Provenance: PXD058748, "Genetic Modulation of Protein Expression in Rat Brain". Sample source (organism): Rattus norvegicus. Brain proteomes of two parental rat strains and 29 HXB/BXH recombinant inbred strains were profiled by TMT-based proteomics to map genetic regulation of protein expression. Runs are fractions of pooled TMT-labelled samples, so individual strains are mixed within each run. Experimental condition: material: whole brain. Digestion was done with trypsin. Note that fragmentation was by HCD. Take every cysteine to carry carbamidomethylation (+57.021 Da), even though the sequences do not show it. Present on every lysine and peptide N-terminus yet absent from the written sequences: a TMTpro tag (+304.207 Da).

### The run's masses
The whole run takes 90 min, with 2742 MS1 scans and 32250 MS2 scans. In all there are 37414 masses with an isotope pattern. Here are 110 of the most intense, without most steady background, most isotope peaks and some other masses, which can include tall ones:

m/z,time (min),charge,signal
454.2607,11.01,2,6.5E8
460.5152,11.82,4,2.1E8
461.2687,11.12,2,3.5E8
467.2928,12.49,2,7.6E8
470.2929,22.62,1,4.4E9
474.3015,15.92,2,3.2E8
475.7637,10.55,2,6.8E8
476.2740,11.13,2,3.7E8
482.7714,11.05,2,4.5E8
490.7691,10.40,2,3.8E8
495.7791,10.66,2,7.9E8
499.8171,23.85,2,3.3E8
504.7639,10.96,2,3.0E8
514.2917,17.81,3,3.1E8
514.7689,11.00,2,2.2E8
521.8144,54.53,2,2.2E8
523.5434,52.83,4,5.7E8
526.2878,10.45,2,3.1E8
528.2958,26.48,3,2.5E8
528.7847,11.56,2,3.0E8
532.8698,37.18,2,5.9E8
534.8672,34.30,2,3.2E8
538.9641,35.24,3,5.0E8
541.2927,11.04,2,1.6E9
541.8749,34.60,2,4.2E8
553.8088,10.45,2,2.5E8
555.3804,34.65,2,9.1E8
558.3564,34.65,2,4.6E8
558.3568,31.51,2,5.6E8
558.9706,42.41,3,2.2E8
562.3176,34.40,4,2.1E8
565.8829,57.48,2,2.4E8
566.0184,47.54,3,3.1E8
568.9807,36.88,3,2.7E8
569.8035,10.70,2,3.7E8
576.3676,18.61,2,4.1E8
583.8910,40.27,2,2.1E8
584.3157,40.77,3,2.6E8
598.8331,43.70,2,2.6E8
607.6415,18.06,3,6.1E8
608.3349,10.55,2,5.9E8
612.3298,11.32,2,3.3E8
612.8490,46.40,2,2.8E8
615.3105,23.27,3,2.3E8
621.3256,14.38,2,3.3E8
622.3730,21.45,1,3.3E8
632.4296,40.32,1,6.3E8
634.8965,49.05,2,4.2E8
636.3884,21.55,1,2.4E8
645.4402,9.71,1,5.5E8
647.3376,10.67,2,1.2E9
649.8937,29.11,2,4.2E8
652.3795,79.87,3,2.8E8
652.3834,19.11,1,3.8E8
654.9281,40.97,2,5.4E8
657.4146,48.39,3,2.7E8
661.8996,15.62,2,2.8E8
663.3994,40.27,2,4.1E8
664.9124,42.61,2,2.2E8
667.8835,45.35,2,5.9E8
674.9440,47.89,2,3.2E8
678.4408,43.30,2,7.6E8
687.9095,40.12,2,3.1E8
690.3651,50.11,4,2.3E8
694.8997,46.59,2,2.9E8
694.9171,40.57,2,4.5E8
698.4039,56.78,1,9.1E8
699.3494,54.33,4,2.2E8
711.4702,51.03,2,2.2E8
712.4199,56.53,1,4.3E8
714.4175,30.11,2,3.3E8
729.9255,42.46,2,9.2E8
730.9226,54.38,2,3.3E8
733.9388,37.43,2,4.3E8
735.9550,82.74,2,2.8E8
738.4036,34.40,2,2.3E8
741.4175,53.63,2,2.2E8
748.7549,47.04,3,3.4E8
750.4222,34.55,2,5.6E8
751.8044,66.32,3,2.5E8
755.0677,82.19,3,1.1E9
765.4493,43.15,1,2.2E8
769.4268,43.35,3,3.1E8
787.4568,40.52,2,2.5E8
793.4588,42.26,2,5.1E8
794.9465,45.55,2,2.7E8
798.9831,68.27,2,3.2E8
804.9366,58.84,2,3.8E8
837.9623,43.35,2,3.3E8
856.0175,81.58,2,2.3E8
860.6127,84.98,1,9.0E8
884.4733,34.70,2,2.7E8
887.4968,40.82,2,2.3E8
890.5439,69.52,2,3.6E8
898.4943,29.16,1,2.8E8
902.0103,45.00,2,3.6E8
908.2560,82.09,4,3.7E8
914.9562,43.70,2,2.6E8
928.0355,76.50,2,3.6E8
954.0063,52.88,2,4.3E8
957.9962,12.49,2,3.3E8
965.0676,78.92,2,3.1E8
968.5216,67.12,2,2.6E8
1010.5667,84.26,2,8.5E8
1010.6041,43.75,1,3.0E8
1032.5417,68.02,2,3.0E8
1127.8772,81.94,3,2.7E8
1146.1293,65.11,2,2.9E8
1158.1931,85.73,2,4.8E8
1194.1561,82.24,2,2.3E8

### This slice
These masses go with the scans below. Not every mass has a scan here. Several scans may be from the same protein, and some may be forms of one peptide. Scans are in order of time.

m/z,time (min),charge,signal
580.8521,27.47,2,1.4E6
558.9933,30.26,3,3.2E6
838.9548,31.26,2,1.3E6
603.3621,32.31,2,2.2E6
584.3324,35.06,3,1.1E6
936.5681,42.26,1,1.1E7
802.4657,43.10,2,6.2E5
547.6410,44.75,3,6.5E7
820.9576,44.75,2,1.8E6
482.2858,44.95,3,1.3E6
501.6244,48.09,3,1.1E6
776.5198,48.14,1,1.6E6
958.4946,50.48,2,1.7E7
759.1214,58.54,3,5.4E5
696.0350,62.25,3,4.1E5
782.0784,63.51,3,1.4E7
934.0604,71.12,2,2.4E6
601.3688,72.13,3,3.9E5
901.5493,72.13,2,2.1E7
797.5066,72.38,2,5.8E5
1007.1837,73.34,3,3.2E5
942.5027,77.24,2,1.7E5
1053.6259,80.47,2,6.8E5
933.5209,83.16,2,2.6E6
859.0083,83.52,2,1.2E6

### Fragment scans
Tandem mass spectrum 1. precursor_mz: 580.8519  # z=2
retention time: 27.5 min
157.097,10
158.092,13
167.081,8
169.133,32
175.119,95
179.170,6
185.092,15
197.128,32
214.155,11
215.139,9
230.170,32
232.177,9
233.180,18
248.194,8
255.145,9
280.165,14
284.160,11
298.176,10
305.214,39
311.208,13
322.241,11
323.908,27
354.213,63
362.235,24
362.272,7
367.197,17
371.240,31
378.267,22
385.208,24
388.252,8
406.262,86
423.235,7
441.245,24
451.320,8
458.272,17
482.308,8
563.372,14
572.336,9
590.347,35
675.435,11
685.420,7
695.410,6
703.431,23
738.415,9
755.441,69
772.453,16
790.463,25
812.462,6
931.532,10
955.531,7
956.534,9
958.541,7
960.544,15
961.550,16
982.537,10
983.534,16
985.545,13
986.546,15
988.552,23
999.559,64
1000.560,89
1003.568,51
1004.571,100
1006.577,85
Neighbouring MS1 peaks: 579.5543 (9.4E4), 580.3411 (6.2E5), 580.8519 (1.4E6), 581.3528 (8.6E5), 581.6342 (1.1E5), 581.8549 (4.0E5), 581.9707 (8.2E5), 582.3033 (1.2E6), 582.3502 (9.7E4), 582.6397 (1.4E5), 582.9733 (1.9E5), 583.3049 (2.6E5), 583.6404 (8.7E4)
Fragment matches:
  175.119 y1
  371.240 y3
  458.272 y4
  755.441 y7
  406.262 b1
  590.347 b3
  703.431 b4
  790.463 b5
  158.092 y1-NH3
  354.213 y3-NH3
  441.245 y4-NH3
  738.415 y7-NH3
  685.420 b4-H2O
  772.453 b5-H2O
  378.267 a1
  675.435 a4
  572.336 prec-NH3^2+
  280.165 int. PSI-H2O
  284.160 int. SPV
  298.176 int. PSI
  385.208 int. PSIS
  305.214 cleaved tag
Peptide matches:
#1 TPSISPVR: 0.80
#2 something unlisted: 0.20
From: Catenin delta 2 (Ctnnd2, F1M787), if the peptide is right

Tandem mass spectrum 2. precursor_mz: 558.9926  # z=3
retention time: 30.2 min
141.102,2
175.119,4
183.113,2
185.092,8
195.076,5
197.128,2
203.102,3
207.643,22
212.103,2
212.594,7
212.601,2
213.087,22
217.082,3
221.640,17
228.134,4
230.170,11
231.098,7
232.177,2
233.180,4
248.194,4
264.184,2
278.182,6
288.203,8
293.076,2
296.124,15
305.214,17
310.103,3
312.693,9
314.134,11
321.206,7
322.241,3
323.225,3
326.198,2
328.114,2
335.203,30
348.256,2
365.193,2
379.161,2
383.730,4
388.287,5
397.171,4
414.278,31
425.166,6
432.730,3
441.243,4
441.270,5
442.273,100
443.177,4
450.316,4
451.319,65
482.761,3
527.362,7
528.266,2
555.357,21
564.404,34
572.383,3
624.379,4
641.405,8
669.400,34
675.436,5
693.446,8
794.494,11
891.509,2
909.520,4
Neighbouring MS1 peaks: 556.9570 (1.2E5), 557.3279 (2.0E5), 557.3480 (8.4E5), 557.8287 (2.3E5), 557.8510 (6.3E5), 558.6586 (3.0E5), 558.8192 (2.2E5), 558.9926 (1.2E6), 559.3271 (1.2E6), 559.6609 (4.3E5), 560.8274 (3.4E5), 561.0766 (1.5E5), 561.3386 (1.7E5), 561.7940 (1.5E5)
Fragment matches:
  451.319 y1
  564.404 y2
  693.446 y3
  794.494 y4
  909.520 y5
  442.273 b1
  221.640 b1^2+
  555.357 b2
  278.182 b2^2+
  669.400 b3
  335.203 b3^2+
  383.730 b4^2+
  441.243 b5^2+
  675.436 y3-H2O
  891.509 y5-H2O
  326.198 b3-H2O^2+
  432.730 b5-NH3^2+
  482.761 b6-H2O^2+
  414.278 a1
  527.362 a2
  641.405 a3
  185.092 int. PD-CO
  203.102 int. TE-CO
  212.103 int. NP
  213.087 int. PD
  217.082 int. DT
  228.134 int. LN
  231.098 int. TE
  296.124 int. PDT-H2O
  314.134 int. PDT
  443.177 int. PDTE
  305.214 cleaved tag
Peptide matches:
#1 HLNPDTELK: 0.99
From: Ribosome quality control complex subunit TCF25 (Tcf25, A0A8I6ASZ5)

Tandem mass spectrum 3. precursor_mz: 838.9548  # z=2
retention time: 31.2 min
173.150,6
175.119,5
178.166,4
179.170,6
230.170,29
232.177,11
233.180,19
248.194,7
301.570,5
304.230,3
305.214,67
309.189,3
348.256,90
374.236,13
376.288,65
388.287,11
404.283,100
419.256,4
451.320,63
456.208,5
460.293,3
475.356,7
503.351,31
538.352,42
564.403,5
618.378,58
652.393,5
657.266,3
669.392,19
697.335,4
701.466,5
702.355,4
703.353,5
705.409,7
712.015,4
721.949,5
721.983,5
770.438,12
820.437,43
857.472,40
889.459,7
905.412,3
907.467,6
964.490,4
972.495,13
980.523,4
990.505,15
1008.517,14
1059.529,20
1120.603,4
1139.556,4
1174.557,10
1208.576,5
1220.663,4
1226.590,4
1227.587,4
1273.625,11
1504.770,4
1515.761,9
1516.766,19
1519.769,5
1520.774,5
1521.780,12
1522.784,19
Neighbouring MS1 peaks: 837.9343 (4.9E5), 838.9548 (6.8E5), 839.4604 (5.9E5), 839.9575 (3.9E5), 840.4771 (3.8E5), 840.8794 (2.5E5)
Fragment matches:
  451.320 y1
  538.352 y2
  669.392 y3
  770.438 y4
  857.472 y5
  972.495 y6
  1059.529 y7
  1174.557 y8
  1273.625 y9
  404.283 b1
  503.351 b2
  618.378 b3
  705.409 b4
  820.437 b5
  907.467 b6
  1008.517 b7
  1139.556 b8
  1226.590 b9
  889.459 b6-H2O
  990.505 b7-H2O
  1208.576 b9-H2O
  376.288 a1
  475.356 a2
  980.523 a7
  305.214 cleaved tag
  1227.587 b9 isotope
Peptide matches:
#1 VVDSDSTMSK: 0.99
From: Amyloid beta precursor like protein 2 (Aplp2, P15943)

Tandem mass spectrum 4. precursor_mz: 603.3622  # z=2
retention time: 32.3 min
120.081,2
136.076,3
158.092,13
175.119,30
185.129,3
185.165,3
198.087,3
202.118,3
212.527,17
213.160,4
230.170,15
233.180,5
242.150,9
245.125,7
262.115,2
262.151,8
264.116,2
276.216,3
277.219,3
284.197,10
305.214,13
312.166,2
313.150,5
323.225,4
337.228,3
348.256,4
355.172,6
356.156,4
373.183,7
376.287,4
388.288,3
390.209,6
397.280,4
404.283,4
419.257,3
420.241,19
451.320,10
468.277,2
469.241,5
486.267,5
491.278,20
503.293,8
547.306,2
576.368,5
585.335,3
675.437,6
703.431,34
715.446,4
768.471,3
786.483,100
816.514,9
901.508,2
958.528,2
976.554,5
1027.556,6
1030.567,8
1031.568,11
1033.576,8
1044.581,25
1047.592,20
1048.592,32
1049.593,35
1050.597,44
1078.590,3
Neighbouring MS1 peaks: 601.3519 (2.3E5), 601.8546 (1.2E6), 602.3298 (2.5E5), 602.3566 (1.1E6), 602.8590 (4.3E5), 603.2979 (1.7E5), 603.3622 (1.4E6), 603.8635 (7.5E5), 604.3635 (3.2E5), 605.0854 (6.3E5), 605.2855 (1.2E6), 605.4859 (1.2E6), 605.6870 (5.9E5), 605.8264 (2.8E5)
Fragment matches:
  175.119 y1
  262.151 y2
  390.209 y3
  503.293 y4
  715.446 y6
  786.483 y7
  420.241 b1
  491.278 b2
  703.431 b4
  816.514 b5
  158.092 y1-NH3
  245.125 y2-NH3
  373.183 y3-NH3
  486.267 y4-NH3
  585.335 y5-NH3
  768.471 y7-H2O
  576.368 a3
  675.437 a4
  185.129 int. AL
  185.165 int. LV-CO
  213.160 int. LV
  242.150 int. LQ
  284.197 int. ALV
  397.280 int. ALVL
  305.214 cleaved tag
Peptide matches:
#1 DALVLQSR: 0.98
From: Probable cytosolic iron-sulfur protein assembly protein CIAO1 (Ciao1, Q5M7T1)

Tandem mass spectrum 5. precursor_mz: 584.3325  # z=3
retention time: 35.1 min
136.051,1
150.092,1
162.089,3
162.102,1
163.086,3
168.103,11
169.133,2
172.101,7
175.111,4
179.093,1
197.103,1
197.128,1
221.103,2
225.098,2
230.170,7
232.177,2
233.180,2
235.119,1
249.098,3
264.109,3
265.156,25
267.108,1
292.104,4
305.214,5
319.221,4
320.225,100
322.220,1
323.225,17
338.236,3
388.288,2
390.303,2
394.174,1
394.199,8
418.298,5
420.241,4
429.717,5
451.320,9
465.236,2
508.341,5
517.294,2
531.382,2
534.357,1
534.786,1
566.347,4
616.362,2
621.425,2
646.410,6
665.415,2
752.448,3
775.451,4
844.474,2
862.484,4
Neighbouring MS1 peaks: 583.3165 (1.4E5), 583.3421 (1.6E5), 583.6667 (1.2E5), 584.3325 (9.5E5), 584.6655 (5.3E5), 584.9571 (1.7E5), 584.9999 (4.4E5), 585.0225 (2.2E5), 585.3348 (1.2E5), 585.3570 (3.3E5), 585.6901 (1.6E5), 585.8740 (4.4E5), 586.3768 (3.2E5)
Fragment matches:
  451.320 y1
  566.347 y2
  665.415 y3
  752.448 y4
  418.298 b1
  531.382 b2
  646.410 b3
  775.451 b4
  862.484 b5
  844.474 b5-H2O
  534.786 b7-H2O^2+
  390.303 a1
  305.214 cleaved tag
Peptide matches:
#1 ILDESHSVDK: 0.99
From: Chromodomain-helicase-DNA-binding protein 8 (Chd8, Q9JIX5)

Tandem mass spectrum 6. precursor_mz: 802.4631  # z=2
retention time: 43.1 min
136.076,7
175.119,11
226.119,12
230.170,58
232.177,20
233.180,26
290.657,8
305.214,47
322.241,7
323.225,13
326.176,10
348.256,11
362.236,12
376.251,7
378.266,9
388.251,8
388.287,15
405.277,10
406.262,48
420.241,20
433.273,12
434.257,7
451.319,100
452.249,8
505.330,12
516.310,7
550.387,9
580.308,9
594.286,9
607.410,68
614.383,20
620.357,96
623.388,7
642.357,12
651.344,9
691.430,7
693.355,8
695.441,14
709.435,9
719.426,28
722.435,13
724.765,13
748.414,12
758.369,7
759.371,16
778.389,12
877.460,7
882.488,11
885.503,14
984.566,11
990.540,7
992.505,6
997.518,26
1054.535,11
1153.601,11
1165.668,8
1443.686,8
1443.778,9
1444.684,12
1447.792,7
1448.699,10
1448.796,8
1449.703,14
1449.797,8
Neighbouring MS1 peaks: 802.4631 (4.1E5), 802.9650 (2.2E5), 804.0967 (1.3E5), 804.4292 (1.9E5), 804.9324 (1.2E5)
Fragment matches:
  451.319 y1
  550.387 y2
  607.410 y3
  722.435 y4
  885.503 y5
  984.566 y6
  406.262 b1
  505.330 b2
  620.357 b3
  719.426 b4
  882.488 b5
  997.518 b6
  1054.535 b7
  1153.601 b8
  378.266 a1
  691.430 a4
  136.076 immonium Y
  305.214 cleaved tag
Peptide matches:
#1 TVDVYDGVK: 0.99
From: Kelch-like protein 3 (Klhl3, F1LZ52)

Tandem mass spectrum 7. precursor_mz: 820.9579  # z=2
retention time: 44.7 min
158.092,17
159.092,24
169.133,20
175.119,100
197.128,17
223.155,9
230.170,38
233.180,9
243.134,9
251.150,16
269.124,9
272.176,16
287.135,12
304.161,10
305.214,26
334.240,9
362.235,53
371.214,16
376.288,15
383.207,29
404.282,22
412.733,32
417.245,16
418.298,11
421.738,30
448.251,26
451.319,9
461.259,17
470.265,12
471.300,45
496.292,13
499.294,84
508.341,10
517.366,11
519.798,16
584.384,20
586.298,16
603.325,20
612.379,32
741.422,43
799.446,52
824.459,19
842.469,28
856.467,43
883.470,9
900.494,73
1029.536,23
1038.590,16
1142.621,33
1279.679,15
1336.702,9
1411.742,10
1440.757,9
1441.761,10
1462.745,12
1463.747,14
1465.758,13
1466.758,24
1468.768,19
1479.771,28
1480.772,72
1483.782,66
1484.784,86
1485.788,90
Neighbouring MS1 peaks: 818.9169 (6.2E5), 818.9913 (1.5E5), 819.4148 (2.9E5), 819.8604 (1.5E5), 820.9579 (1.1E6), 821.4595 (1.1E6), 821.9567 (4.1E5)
Fragment matches:
  175.119 y1
  304.161 y2
  417.245 y3
  603.325 y4
  799.446 y6
  900.494 y7
  1029.536 y8
  1142.621 y9
  1279.679 y10
  362.235 b1
  499.294 b2
  612.379 b3
  741.422 b4
  842.469 b5
  421.738 b5^2+
  470.265 b6^2+
  1038.590 b7
  519.798 b7^2+
  158.092 y1-NH3
  287.135 y2-NH3
  586.298 y4-NH3
  883.470 y7-NH3
  824.459 b5-H2O
  412.733 b5-H2O^2+
  461.259 b6-H2O^2+
  334.240 a1
  471.300 a2
  584.384 a3
  169.133 int. PV-CO
  197.128 int. PV
  223.155 int. HL-CO
  243.134 int. LE
  251.150 int. HL
  383.207 int. PVW
  496.292 int. PVWI
  159.092 immonium W
  305.214 cleaved tag
Peptide matches:
#1 GHLETPVWIER: 0.99
From: Glucosidase II alpha subunit (Ganab, D3ZAN3)

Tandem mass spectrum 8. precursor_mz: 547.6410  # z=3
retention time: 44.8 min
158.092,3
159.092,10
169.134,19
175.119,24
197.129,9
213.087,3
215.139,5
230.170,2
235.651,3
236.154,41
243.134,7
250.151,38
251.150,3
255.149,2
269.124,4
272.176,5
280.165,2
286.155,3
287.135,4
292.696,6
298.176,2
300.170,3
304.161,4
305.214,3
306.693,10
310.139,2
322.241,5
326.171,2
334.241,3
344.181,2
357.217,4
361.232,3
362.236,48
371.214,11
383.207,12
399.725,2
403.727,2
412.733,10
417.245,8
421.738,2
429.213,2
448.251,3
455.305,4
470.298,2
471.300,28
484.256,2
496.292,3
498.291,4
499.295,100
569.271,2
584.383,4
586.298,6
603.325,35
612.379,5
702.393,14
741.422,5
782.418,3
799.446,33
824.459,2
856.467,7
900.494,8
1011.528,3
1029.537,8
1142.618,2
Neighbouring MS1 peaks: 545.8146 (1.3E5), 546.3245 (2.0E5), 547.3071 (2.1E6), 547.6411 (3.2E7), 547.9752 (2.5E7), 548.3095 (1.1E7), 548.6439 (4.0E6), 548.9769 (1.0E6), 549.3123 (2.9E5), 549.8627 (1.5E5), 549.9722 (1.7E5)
Same neutral mass as scan 7, at another charge and at about the same time. Shared peaks include scan 7's y1, y2, y3, y4, y6, y7, y8 and y9.
Fragment matches:
  175.119 y1
  304.161 y2
  417.245 y3
  603.325 y4
  702.393 y5
  799.446 y6
  900.494 y7
  1029.537 y8
  1142.618 y9
  362.236 b1
  499.295 b2
  250.151 b2^2+
  612.379 b3
  306.693 b3^2+
  741.422 b4
  371.214 b4^2+
  421.738 b5^2+
  158.092 y1-NH3
  287.135 y2-NH3
  586.298 y4-NH3
  782.418 y6-NH3
  1011.528 y8-H2O
  824.459 b5-H2O
  412.733 b5-H2O^2+
  334.241 a1
  471.300 a2
  584.383 a3
  169.134 int. PV-CO
  197.129 int. PV
  215.139 int. LE-CO
  243.134 int. LE
  251.150 int. HL
  272.176 int. WI-CO
  280.165 int. TPV-H2O
  286.155 int. VW
  298.176 int. TPV
  300.170 int. WI
  326.171 int. LET-H2O
  344.181 int. LET
  383.207 int. PVW
  429.213 int. WIE
  484.256 int. TPVW
  496.292 int. PVWI
  159.092 immonium W
  305.214 cleaved tag
Peptide matches:
#1 GHLETPVWIER: 0.99
From: Glucosidase II alpha subunit (Ganab, D3ZAN3)

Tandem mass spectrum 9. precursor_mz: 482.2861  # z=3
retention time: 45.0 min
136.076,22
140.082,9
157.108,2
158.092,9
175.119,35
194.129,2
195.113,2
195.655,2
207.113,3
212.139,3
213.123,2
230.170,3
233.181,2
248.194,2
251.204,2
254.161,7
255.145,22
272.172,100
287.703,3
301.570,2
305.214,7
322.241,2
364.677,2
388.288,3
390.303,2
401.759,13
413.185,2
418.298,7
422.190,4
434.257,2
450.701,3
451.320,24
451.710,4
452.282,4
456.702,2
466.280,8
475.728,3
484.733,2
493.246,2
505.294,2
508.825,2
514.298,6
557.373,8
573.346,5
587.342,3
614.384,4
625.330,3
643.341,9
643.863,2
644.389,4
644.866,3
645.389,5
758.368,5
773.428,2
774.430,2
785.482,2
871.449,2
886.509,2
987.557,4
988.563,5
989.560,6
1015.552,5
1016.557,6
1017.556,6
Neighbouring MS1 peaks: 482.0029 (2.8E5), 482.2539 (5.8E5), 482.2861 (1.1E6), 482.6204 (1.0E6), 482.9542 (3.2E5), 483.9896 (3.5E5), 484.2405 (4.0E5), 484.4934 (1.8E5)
Fragment matches:
  175.119 y1
  272.172 y2
  514.298 y4
  643.341 y5
  758.368 y6
  871.449 y7
  418.298 b1
  287.703 b2^2+
  401.759 b4^2+
  466.280 b5^2+
  587.342 b7^2+
  157.108 y1-H2O
  158.092 y1-NH3
  254.161 y2-H2O
  255.145 y2-NH3
  625.330 y5-H2O
  557.373 b2-NH3
  785.482 b4-NH3
  390.303 a1
  305.214 cleaved tag
Peptide matches:
#1 IRIDELEPR: 0.99
From: Glucosidase II alpha subunit (Ganab, D3ZAN3)

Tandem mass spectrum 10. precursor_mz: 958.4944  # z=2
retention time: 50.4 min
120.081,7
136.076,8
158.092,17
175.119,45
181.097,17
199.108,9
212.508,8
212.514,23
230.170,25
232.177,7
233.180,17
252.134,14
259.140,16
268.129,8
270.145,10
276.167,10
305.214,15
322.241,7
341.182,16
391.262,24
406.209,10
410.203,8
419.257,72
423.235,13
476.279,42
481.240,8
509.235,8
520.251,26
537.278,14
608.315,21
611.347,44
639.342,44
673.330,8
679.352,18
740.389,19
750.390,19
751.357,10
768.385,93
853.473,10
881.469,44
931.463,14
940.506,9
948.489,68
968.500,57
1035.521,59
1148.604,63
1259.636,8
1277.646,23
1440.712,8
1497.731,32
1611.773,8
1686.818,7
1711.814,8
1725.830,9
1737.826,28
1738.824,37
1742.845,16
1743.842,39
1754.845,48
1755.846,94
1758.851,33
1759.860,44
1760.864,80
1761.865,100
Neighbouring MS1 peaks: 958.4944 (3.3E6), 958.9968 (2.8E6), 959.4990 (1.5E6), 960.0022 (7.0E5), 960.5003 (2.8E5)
Fragment matches:
  175.119 y1
  276.167 y2
  423.235 y3
  537.278 y4
  608.315 y5
  679.352 y6
  750.390 y7
  948.489 y9
  1035.521 y10
  1148.604 y11
  1277.646 y12
  1440.712 y13
  1497.731 y14
  419.257 b1
  476.279 b2
  639.342 b3
  768.385 b4
  881.469 b5
  968.500 b6
  158.092 y1-NH3
  259.140 y2-NH3
  406.209 y3-NH3
  520.251 y4-NH3
  931.463 y9-NH3
  1259.636 y12-H2O
  751.357 b4-NH3
  391.262 a1
  611.347 a3
  740.389 a4
  853.473 a5
  940.506 a6
  181.097 int. PT-H2O
  199.108 int. PT
  252.134 int. PTA-H2O
  270.145 int. PTA
  341.182 int. PTAA
  120.081 immonium F
  136.076 immonium Y
  305.214 cleaved tag
Peptide matches:
#1 NGYELSPTAAANFTR: 0.99
From: Proteasome subunit beta type-2 (Psmb2, P40307)

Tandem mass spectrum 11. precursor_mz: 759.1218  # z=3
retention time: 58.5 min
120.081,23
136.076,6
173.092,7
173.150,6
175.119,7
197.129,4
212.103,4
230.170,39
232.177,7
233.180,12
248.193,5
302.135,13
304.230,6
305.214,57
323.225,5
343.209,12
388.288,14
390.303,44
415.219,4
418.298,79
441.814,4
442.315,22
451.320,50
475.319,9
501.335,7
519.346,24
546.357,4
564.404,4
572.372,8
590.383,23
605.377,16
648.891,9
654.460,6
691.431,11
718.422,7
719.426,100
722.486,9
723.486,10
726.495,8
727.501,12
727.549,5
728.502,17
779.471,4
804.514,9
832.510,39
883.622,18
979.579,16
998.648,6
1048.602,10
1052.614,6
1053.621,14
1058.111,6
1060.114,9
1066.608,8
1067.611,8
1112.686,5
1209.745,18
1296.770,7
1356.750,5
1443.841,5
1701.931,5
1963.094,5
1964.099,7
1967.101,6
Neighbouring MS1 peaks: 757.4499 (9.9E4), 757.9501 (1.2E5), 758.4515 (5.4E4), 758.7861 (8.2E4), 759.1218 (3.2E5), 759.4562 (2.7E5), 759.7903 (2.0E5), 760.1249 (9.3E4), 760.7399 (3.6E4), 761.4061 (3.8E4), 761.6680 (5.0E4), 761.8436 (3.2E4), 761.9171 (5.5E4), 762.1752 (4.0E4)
Fragment matches:
  451.320 y1
  883.622 y2
  442.315 y2^2+
  998.648 y3
  1112.686 y4
  1209.745 y5
  605.377 y5^2+
  1296.770 y6
  648.891 y6^2+
  1443.841 y7
  418.298 b1
  519.346 b2
  590.383 b3
  719.426 b4
  832.510 b5
  979.579 b6
  1066.608 b7
  501.335 b2-H2O
  572.372 b3-H2O
  1048.602 b7-H2O
  390.303 a1
  691.431 a4
  804.514 a5
  173.092 int. TA
  212.103 int. PN
  302.135 int. TAE
  415.219 int. TAEI
  120.081 immonium F
  305.214 cleaved tag
  1067.611 b7 isotope
Peptide matches:
#1 ITAEIFSPNDKK: 0.99
From: Oxysterol-binding protein (Osbpl9, A0A8I6ANM6)

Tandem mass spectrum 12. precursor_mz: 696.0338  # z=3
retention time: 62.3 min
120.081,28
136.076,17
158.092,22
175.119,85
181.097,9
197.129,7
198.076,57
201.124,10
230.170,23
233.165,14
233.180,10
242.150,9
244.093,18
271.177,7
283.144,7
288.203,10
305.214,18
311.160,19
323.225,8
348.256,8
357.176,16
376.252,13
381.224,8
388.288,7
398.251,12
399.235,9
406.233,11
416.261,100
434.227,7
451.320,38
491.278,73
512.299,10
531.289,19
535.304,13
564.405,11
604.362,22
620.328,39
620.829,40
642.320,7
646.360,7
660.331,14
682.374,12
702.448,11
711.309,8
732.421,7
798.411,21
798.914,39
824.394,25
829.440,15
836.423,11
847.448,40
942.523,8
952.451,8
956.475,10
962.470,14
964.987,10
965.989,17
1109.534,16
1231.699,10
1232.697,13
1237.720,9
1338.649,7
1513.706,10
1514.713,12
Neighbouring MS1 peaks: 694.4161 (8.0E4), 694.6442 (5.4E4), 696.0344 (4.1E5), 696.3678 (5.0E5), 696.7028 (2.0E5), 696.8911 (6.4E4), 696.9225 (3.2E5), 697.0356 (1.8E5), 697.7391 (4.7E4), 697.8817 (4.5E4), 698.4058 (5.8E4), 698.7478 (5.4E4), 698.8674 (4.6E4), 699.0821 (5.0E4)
Fragment matches:
  175.119 y1
  288.203 y2
  416.261 y3
  531.289 y4
  660.331 y5
  620.328 y9^2+
  798.411 y12^2+
  376.252 b1
  491.278 b2
  604.362 b3
  732.421 b4
  847.448 b5
  158.092 y1-NH3
  271.177 y2-NH3
  398.251 y3-H2O
  399.235 y3-NH3
  642.320 y5-H2O
  962.470 y7-NH3
  1109.534 y8-NH3
  829.440 b5-H2O
  942.523 b6-H2O
  348.256 a1
  242.150 int. IQ
  244.093 int. QD
  357.176 int. DIQ
  120.081 immonium F
  136.076 immonium Y
  305.214 cleaved tag
  620.829 y9^2+ isotope
  798.914 y12^2+ isotope
Peptide matches:
#1 ADIQDIFYREDQIR: 0.99
From: Small ribosomal subunit protein mS23 (Mrps23, D3ZIN7)

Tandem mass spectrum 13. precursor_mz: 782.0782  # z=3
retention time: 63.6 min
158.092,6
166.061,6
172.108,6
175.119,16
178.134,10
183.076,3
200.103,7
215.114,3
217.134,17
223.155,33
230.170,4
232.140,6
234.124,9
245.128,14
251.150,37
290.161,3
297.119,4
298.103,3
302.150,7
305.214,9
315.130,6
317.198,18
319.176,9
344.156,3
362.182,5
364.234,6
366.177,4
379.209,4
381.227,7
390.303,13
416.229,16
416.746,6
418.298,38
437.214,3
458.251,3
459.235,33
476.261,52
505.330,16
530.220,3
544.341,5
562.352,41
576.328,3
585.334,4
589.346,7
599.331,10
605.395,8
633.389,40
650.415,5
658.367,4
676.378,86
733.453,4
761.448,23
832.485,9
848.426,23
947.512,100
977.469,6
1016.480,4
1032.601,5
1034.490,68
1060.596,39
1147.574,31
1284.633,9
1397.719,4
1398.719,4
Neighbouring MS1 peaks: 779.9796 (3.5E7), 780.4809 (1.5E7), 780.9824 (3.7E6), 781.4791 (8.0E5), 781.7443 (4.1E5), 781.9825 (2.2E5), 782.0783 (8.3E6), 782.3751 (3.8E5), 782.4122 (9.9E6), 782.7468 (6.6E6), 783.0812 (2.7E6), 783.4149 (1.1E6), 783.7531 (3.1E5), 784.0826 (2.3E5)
Fragment matches:
  175.119 y1
  232.140 y2
  379.209 y3
  476.261 y4
  589.346 y5
  676.378 y6
  848.426 y8
  977.469 y9
  1034.490 y10
  1147.574 y11
  1284.633 y12
  1397.719 y13
  418.298 b1
  505.330 b2
  562.352 b3
  633.389 b4
  761.448 b5
  832.485 b6
  947.512 b7
  1060.596 b8
  599.331 b9^2+
  158.092 y1-NH3
  215.114 y2-NH3
  362.182 y3-NH3
  458.251 y4-H2O
  459.235 y4-NH3
  658.367 y6-H2O
  1016.480 y10-H2O
  544.341 b3-H2O
  390.303 a1
  605.395 a4
  733.453 a5
  1032.601 a8
  172.108 int. AQ-CO
  200.103 int. AQ
  217.134 int. PF-CO
  223.155 int. LH-CO
  245.128 int. PF
  251.150 int. LH
  302.150 int. PFG
  315.130 int. QAD
  344.156 int. SGAQ
  364.234 int. LHI
  366.177 int. DLH
  437.214 int. ADLH
  305.214 cleaved tag
  1398.719 y13 isotope
Peptide matches:
#1 LSGAQADLHIGEGDSIPFGR: 0.99
From: Persulfide dioxygenase ETHE1, mitochondrial (Ethe1, A6J903)

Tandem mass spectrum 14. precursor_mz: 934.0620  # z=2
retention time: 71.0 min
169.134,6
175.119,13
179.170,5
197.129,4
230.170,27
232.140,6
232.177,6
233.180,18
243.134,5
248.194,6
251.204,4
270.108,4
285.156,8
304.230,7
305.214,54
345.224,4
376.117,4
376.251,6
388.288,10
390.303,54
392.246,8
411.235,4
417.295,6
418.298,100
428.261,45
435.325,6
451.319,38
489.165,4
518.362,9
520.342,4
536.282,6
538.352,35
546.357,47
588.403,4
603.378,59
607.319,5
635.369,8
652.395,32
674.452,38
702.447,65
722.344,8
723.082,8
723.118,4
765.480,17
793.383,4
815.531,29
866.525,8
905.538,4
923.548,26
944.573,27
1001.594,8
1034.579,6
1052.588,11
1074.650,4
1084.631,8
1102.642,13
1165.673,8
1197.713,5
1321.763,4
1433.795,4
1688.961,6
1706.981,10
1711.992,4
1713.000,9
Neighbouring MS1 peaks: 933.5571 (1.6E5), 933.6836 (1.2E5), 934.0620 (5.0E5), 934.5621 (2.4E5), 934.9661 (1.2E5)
Fragment matches:
  451.319 y1
  538.352 y2
  652.395 y3
  765.480 y4
  866.525 y5
  923.548 y6
  1052.588 y7
  1165.673 y8
  1321.763 y10
  418.298 b1
  546.357 b2
  603.378 b3
  702.447 b4
  815.531 b5
  944.573 b6
  1001.594 b7
  1102.642 b8
  520.342 y2-H2O
  635.369 y3-NH3
  905.538 y6-H2O
  1034.579 y7-H2O
  1084.631 b8-H2O
  1197.713 b9-H2O
  390.303 a1
  518.362 a2
  674.452 a4
  1074.650 a8
  243.134 int. LE
  285.156 int. QGV
  305.214 cleaved tag
Peptide matches:
#1 LQGVLEGTLNSK: 0.99
From: Calcium dependent secretion activator 2 (Cadps2, A0A8I6GDI0)

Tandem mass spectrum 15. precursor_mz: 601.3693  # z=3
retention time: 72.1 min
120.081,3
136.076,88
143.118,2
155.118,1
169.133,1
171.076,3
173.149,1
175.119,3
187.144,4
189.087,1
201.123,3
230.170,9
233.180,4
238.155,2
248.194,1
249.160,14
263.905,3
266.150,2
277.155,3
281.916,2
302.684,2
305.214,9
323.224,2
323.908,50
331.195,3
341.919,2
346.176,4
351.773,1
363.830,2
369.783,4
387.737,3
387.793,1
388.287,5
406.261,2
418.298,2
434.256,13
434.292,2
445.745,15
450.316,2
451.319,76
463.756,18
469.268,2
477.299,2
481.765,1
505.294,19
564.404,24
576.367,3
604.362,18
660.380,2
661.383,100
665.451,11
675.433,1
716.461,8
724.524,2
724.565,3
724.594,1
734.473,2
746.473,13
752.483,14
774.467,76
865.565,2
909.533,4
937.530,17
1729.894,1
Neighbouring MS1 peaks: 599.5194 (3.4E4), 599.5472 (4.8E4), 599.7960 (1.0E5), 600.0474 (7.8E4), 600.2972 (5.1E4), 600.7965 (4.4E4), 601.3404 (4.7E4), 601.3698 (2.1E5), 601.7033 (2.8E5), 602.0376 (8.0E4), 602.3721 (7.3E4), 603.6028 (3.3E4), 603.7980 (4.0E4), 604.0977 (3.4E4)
Fragment matches:
  451.319 y1
  564.404 y2
  665.451 y3
  752.483 y4
  865.565 y5
  434.256 b1
  505.294 b2
  604.362 b3
  661.383 b4
  774.467 b5
  937.530 b6
  434.292 y1-NH3
  734.473 y4-H2O
  406.261 a1
  477.299 a2
  576.367 a3
  746.473 a5
  909.533 a6
  171.076 int. ST-H2O
  189.087 int. ST
  201.123 int. IS
  249.160 int. IY-CO
  277.155 int. IY
  136.076 immonium Y
  305.214 cleaved tag
Peptide matches:
#1 EAVGIYISTLK: 0.99
From: Activator of 90 kDa heat shock protein ATPase homolog 1 (Ahsa1, M0R811)

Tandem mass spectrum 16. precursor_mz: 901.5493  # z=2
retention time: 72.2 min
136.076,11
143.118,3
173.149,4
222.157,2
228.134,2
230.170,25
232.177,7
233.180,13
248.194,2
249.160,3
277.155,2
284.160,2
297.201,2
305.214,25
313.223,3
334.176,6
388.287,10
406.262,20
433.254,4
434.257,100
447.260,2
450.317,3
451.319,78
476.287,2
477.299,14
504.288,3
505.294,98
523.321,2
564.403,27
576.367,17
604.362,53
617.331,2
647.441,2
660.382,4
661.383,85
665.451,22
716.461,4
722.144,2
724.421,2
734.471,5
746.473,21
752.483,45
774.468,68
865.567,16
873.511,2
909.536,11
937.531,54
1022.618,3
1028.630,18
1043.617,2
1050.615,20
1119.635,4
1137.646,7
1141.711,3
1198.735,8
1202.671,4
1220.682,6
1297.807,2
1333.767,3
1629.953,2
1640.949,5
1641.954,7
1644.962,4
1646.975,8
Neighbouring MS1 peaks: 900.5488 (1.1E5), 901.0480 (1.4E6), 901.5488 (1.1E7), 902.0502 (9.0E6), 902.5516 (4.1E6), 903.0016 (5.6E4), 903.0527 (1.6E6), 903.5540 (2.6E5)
The same neutral mass as scan 15, in a different charge state and at about the same time. The peaks in common include that scan's b4, b5, b6, y1, y2, y3, y4 and y5.
Fragment matches:
  451.319 y1
  564.403 y2
  665.451 y3
  752.483 y4
  865.567 y5
  1028.630 y6
  1141.711 y7
  1198.735 y8
  1297.807 y9
  434.257 b1
  505.294 b2
  604.362 b3
  661.383 b4
  774.468 b5
  937.531 b6
  1050.615 b7
  1137.646 b8
  647.441 y3-H2O
  734.471 y4-H2O
  1119.635 b8-H2O
  1220.682 b9-H2O
  1333.767 b10-H2O
  406.262 a1
  477.299 a2
  576.367 a3
  746.473 a5
  909.536 a6
  1022.618 a7
  228.134 int. AVG
  249.160 int. IY-CO
  277.155 int. IY
  334.176 int. GIY
  447.260 int. GIYI
  136.076 immonium Y
  305.214 cleaved tag
Peptide matches:
#1 EAVGIYISTLK: 0.99
From: Activator of 90 kDa heat shock protein ATPase homolog 1 (Ahsa1, M0R811)

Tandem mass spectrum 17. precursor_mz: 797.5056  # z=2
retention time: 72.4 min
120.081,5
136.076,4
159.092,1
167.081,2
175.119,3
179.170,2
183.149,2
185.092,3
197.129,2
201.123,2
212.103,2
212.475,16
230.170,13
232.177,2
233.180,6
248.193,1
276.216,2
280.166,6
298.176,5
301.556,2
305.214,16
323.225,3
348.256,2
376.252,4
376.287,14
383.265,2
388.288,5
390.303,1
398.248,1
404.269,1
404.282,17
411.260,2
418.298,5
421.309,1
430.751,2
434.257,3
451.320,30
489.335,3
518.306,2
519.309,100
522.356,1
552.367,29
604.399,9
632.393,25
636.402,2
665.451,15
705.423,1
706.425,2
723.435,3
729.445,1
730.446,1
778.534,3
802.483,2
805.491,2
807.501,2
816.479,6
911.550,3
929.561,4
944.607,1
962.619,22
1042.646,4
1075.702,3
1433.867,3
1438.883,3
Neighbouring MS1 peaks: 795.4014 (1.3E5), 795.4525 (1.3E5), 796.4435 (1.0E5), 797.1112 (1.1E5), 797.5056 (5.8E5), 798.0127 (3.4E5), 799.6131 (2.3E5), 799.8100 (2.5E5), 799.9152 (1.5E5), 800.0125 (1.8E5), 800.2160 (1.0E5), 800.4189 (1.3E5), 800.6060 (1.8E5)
Fragment matches:
  451.320 y1
  552.367 y2
  665.451 y3
  778.534 y4
  962.619 y6
  1075.702 y7
  404.282 b1
  519.309 b2
  632.393 b3
  729.445 b4
  816.479 b5
  929.561 b6
  1042.646 b7
  944.607 y6-H2O
  911.550 b6-H2O
  376.287 a1
  604.399 a3
  167.081 int. PS-H2O
  185.092 int. PS
  201.123 int. SI
  280.166 int. IPS-H2O
  298.176 int. IPS
  411.260 int. IPSI
  305.214 cleaved tag
Peptide matches:
#1 VDIPSIITK: 0.99
From: Sorting nexin 14 (Snx14, A0A8I6AT69)

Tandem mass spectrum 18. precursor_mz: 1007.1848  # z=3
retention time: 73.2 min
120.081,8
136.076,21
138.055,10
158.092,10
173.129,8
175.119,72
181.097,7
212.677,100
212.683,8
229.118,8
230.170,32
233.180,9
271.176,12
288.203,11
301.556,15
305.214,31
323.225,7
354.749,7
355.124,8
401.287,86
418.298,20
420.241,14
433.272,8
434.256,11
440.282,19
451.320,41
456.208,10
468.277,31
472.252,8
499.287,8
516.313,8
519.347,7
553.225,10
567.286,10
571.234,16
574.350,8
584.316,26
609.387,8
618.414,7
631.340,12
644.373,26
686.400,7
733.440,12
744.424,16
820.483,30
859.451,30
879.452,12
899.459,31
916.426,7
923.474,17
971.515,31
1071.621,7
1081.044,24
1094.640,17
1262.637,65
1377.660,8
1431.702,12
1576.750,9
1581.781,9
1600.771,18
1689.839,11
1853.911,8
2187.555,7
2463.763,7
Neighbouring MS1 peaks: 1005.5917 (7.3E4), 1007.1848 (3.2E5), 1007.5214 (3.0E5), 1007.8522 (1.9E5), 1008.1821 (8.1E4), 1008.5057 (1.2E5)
Fragment matches:
  175.119 y1
  288.203 y2
  401.287 y3
  516.313 y4
  644.373 y5
  971.515 y8
  1262.637 y10
  1377.660 y11
  1576.750 y14
  1689.839 y15
  923.474 y16^2+
  1081.044 y19^2+
  468.277 b1
  631.340 b2
  744.424 b3
  859.451 b4
  879.452 b13^2+
  158.092 y1-NH3
  271.176 y2-NH3
  499.287 y4-NH3
  440.282 a1
  229.118 int. LD
  456.208 int. QPTE
  472.252 int. SLDR
  571.234 int. PTEQD
  136.076 immonium Y
  305.214 cleaved tag
Peptide matches:
#1 YYLDSLDRIGAADYQPTEQDILR: 0.99
From: Guanine nucleotide-binding protein G(o) subunit alpha (Gnao1, P59215)

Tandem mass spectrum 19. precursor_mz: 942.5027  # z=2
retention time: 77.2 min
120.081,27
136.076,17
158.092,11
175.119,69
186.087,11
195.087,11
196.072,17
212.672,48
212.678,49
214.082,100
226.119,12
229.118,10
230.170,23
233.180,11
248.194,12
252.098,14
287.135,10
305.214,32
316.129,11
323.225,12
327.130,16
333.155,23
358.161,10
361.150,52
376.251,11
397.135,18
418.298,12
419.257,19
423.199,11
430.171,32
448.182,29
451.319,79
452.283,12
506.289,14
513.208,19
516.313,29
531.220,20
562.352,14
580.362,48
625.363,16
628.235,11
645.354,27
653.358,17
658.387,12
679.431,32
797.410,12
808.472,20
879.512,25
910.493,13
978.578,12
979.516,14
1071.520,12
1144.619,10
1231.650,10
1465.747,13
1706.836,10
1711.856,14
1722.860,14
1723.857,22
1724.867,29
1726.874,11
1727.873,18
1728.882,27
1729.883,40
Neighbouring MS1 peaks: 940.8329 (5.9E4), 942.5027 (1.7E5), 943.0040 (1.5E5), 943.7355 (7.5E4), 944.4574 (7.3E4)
Fragment matches:
  175.119 y1
  516.313 y4
  645.354 y5
  1144.619 y10
  1231.650 y11
  1465.747 y13
  419.257 b1
  506.289 b2
  653.358 b3
  797.410 b5
  910.493 b6
  158.092 y1-NH3
  287.135 y2-NH3
  979.516 b7-H2O
  625.363 a3
  120.081 immonium F
  305.214 cleaved tag
Peptide matches:
#1 NSFSGLSIEEIVER: 0.99
From: E3 ubiquitin-protein ligase TTC3 (Ttc3, D3ZSP7)

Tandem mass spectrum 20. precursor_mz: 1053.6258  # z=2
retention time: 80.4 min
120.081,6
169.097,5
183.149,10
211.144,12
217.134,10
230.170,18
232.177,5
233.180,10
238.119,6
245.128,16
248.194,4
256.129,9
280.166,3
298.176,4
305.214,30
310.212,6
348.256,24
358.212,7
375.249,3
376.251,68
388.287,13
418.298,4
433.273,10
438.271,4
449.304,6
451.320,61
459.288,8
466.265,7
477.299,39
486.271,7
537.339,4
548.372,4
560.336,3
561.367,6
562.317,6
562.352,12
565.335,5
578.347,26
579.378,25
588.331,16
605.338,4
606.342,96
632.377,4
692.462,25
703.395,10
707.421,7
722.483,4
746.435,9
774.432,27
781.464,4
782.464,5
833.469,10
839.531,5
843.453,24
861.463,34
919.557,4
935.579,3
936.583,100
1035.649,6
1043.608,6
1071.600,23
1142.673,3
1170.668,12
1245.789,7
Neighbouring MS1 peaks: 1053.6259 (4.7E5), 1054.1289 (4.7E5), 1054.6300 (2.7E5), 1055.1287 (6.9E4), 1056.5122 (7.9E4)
Fragment matches:
  451.320 y1
  579.378 y2
  692.462 y3
  839.531 y4
  936.583 y5
  1035.649 y6
  1245.789 y8
  376.251 b1
  477.299 b2
  606.342 b3
  703.395 b4
  774.432 b5
  861.463 b6
  1071.600 b8
  1170.668 b9
  561.367 y2-H2O
  562.352 y2-NH3
  919.557 y5-NH3
  459.288 b2-H2O
  588.331 b3-H2O
  843.453 b6-H2O
  348.256 a1
  449.304 a2
  578.347 a3
  746.435 a5
  833.469 a6
  1043.608 a8
  1142.673 a9
  169.097 int. PA
  183.149 int. PL-CO
  211.144 int. PL
  217.134 int. PF-CO
  238.119 int. PAS-H2O
  245.128 int. PF
  256.129 int. PAS
  280.166 int. SPL-H2O
  298.176 int. SPL
  310.212 int. PLV
  358.212 int. PFL
  466.265 int. PASPL
  486.271 int. PFLQ
  565.335 int. PASPLV
  120.081 immonium F
  305.214 cleaved tag
Peptide matches:
#1 ATEPASPLVPFLQK: 0.99
From: Sorting nexin 14 (Snx14, A0A8I6AT69)

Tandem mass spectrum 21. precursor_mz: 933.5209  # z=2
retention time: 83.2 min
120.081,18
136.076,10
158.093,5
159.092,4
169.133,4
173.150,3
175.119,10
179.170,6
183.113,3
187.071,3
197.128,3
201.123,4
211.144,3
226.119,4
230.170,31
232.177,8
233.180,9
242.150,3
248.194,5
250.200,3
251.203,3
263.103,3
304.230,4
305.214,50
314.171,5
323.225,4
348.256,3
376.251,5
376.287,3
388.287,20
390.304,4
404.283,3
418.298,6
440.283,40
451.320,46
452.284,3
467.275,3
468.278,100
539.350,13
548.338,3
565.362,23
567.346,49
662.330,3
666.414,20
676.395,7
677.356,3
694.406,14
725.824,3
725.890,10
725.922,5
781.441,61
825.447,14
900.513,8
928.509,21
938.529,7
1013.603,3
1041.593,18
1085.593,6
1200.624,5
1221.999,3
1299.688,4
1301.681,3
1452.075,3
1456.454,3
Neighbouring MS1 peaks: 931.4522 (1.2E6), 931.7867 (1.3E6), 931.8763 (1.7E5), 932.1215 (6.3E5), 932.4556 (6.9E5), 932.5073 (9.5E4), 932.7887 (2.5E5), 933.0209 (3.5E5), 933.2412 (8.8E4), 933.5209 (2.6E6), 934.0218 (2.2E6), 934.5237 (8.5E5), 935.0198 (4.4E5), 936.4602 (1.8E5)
Fragment matches:
  451.320 y1
  565.362 y2
  694.406 y3
  825.447 y4
  938.529 y5
  1085.593 y6
  1200.624 y7
  1299.688 y8
  468.278 b1
  567.346 b2
  666.414 b3
  781.441 b4
  928.509 b5
  1041.593 b6
  1301.681 b8
  548.338 y2-NH3
  676.395 y3-H2O
  440.283 a1
  539.350 a2
  900.513 a5
  1013.603 a6
  263.103 int. DF
  314.171 int. VVD
  120.081 immonium F
  136.076 immonium Y
  305.214 cleaved tag
Peptide matches:
#1 YVVDFLMENK: 0.99
From: Translation initiation factor eIF2B subunit gamma (Eif2b3, P70541)

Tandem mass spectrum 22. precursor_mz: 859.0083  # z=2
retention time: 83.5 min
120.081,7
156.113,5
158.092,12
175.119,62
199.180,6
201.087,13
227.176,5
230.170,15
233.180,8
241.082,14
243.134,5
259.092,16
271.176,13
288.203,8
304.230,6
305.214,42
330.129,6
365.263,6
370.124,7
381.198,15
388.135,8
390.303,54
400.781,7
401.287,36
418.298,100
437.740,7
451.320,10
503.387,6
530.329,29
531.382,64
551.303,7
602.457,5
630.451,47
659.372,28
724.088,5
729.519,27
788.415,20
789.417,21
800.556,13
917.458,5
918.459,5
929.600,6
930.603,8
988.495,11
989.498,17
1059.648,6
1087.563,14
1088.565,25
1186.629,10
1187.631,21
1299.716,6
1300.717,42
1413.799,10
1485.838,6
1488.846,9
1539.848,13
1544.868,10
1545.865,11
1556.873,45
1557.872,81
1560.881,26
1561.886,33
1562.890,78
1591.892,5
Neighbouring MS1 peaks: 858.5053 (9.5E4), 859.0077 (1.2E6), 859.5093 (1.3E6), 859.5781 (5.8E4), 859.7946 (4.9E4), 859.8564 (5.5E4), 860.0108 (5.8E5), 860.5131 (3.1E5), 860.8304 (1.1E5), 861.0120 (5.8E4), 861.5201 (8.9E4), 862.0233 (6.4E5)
Fragment matches:
  175.119 y1
  288.203 y2
  401.287 y3
  530.329 y4
  659.372 y5
  788.415 y6
  917.458 y7
  988.495 y8
  1087.563 y9
  1186.629 y10
  1299.716 y11
  418.298 b1
  531.382 b2
  630.451 b3
  729.519 b4
  800.556 b5
  929.600 b6
  158.092 y1-NH3
  271.176 y2-NH3
  390.303 a1
  503.387 a2
  602.457 a3
  199.180 int. LL-CO
  201.087 int. AE
  227.176 int. LL
  241.082 int. EE-H2O
  243.134 int. EL
  259.092 int. EE
  330.129 int. AEE
  370.124 int. EEE-H2O
  388.135 int. EEE
  305.214 cleaved tag
  918.459 y7 isotope
Peptide matches:
#1 LLVVAEEEELLR: 0.99
From: Microtubule crosslinking factor 1 (Mtcl1, A0A8I6AVZ7)

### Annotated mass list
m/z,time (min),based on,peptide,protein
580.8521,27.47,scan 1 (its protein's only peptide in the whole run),TPSISPVR (uncertain),"Ctnnd2, if the peptide is right (rests on one peptide)"
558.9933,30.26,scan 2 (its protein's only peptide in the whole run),HLNPDTELK,Tcf25 (rests on one peptide)
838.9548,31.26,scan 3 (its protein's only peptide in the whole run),VVDSDSTMSK,Aplp2 (rests on one peptide)
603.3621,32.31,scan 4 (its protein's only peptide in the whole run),DALVLQSR,Ciao1 (rests on one peptide)
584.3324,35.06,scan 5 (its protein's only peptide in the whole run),ILDESHSVDK,Chd8 (rests on one peptide)
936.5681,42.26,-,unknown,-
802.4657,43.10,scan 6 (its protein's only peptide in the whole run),TVDVYDGVK,Klhl3 (rests on one peptide)
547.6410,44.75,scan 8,GHLETPVWIER,Ganab
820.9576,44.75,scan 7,GHLETPVWIER,Ganab
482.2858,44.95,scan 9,IRIDELEPR,Ganab
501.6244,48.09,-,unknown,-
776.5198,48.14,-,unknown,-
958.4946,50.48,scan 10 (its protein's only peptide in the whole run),NGYELSPTAAANFTR,Psmb2 (rests on one peptide)
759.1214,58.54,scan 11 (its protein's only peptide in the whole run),ITAEIFSPNDKK,Osbpl9 (rests on one peptide)
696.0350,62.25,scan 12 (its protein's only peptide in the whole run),ADIQDIFYREDQIR,Mrps23 (rests on one peptide)
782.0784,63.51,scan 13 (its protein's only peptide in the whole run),LSGAQADLHIGEGDSIPFGR,Ethe1 (rests on one peptide)
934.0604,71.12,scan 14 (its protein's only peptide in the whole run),LQGVLEGTLNSK,Cadps2 (rests on one peptide)
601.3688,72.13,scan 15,EAVGIYISTLK,Ahsa1
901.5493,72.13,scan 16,EAVGIYISTLK,Ahsa1
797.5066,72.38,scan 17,VDIPSIITK,Snx14
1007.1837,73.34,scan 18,YYLDSLDRIGAADYQPTEQDILR,Gnao1
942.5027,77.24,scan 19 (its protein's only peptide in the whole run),NSFSGLSIEEIVER,Ttc3 (rests on one peptide)
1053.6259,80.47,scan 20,ATEPASPLVPFLQK,Snx14
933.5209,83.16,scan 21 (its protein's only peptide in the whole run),YVVDFLMENK,Eif2b3 (rests on one peptide)
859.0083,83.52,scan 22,LLVVAEEEELLR,Mtcl1

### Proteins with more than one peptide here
- Scans 7, 8 and 9: 2 peptides of Glucosidase II alpha subunit (Ganab, D3ZAN3). These scans cover residues 101-109 and 903-913 of its 966 residues.
- Scans 17 and 20: 2 peptides of Sorting nexin 14 (Snx14, A0A8I6AT69). These scans cover residues 211-219 and 335-348 of its 1011 residues.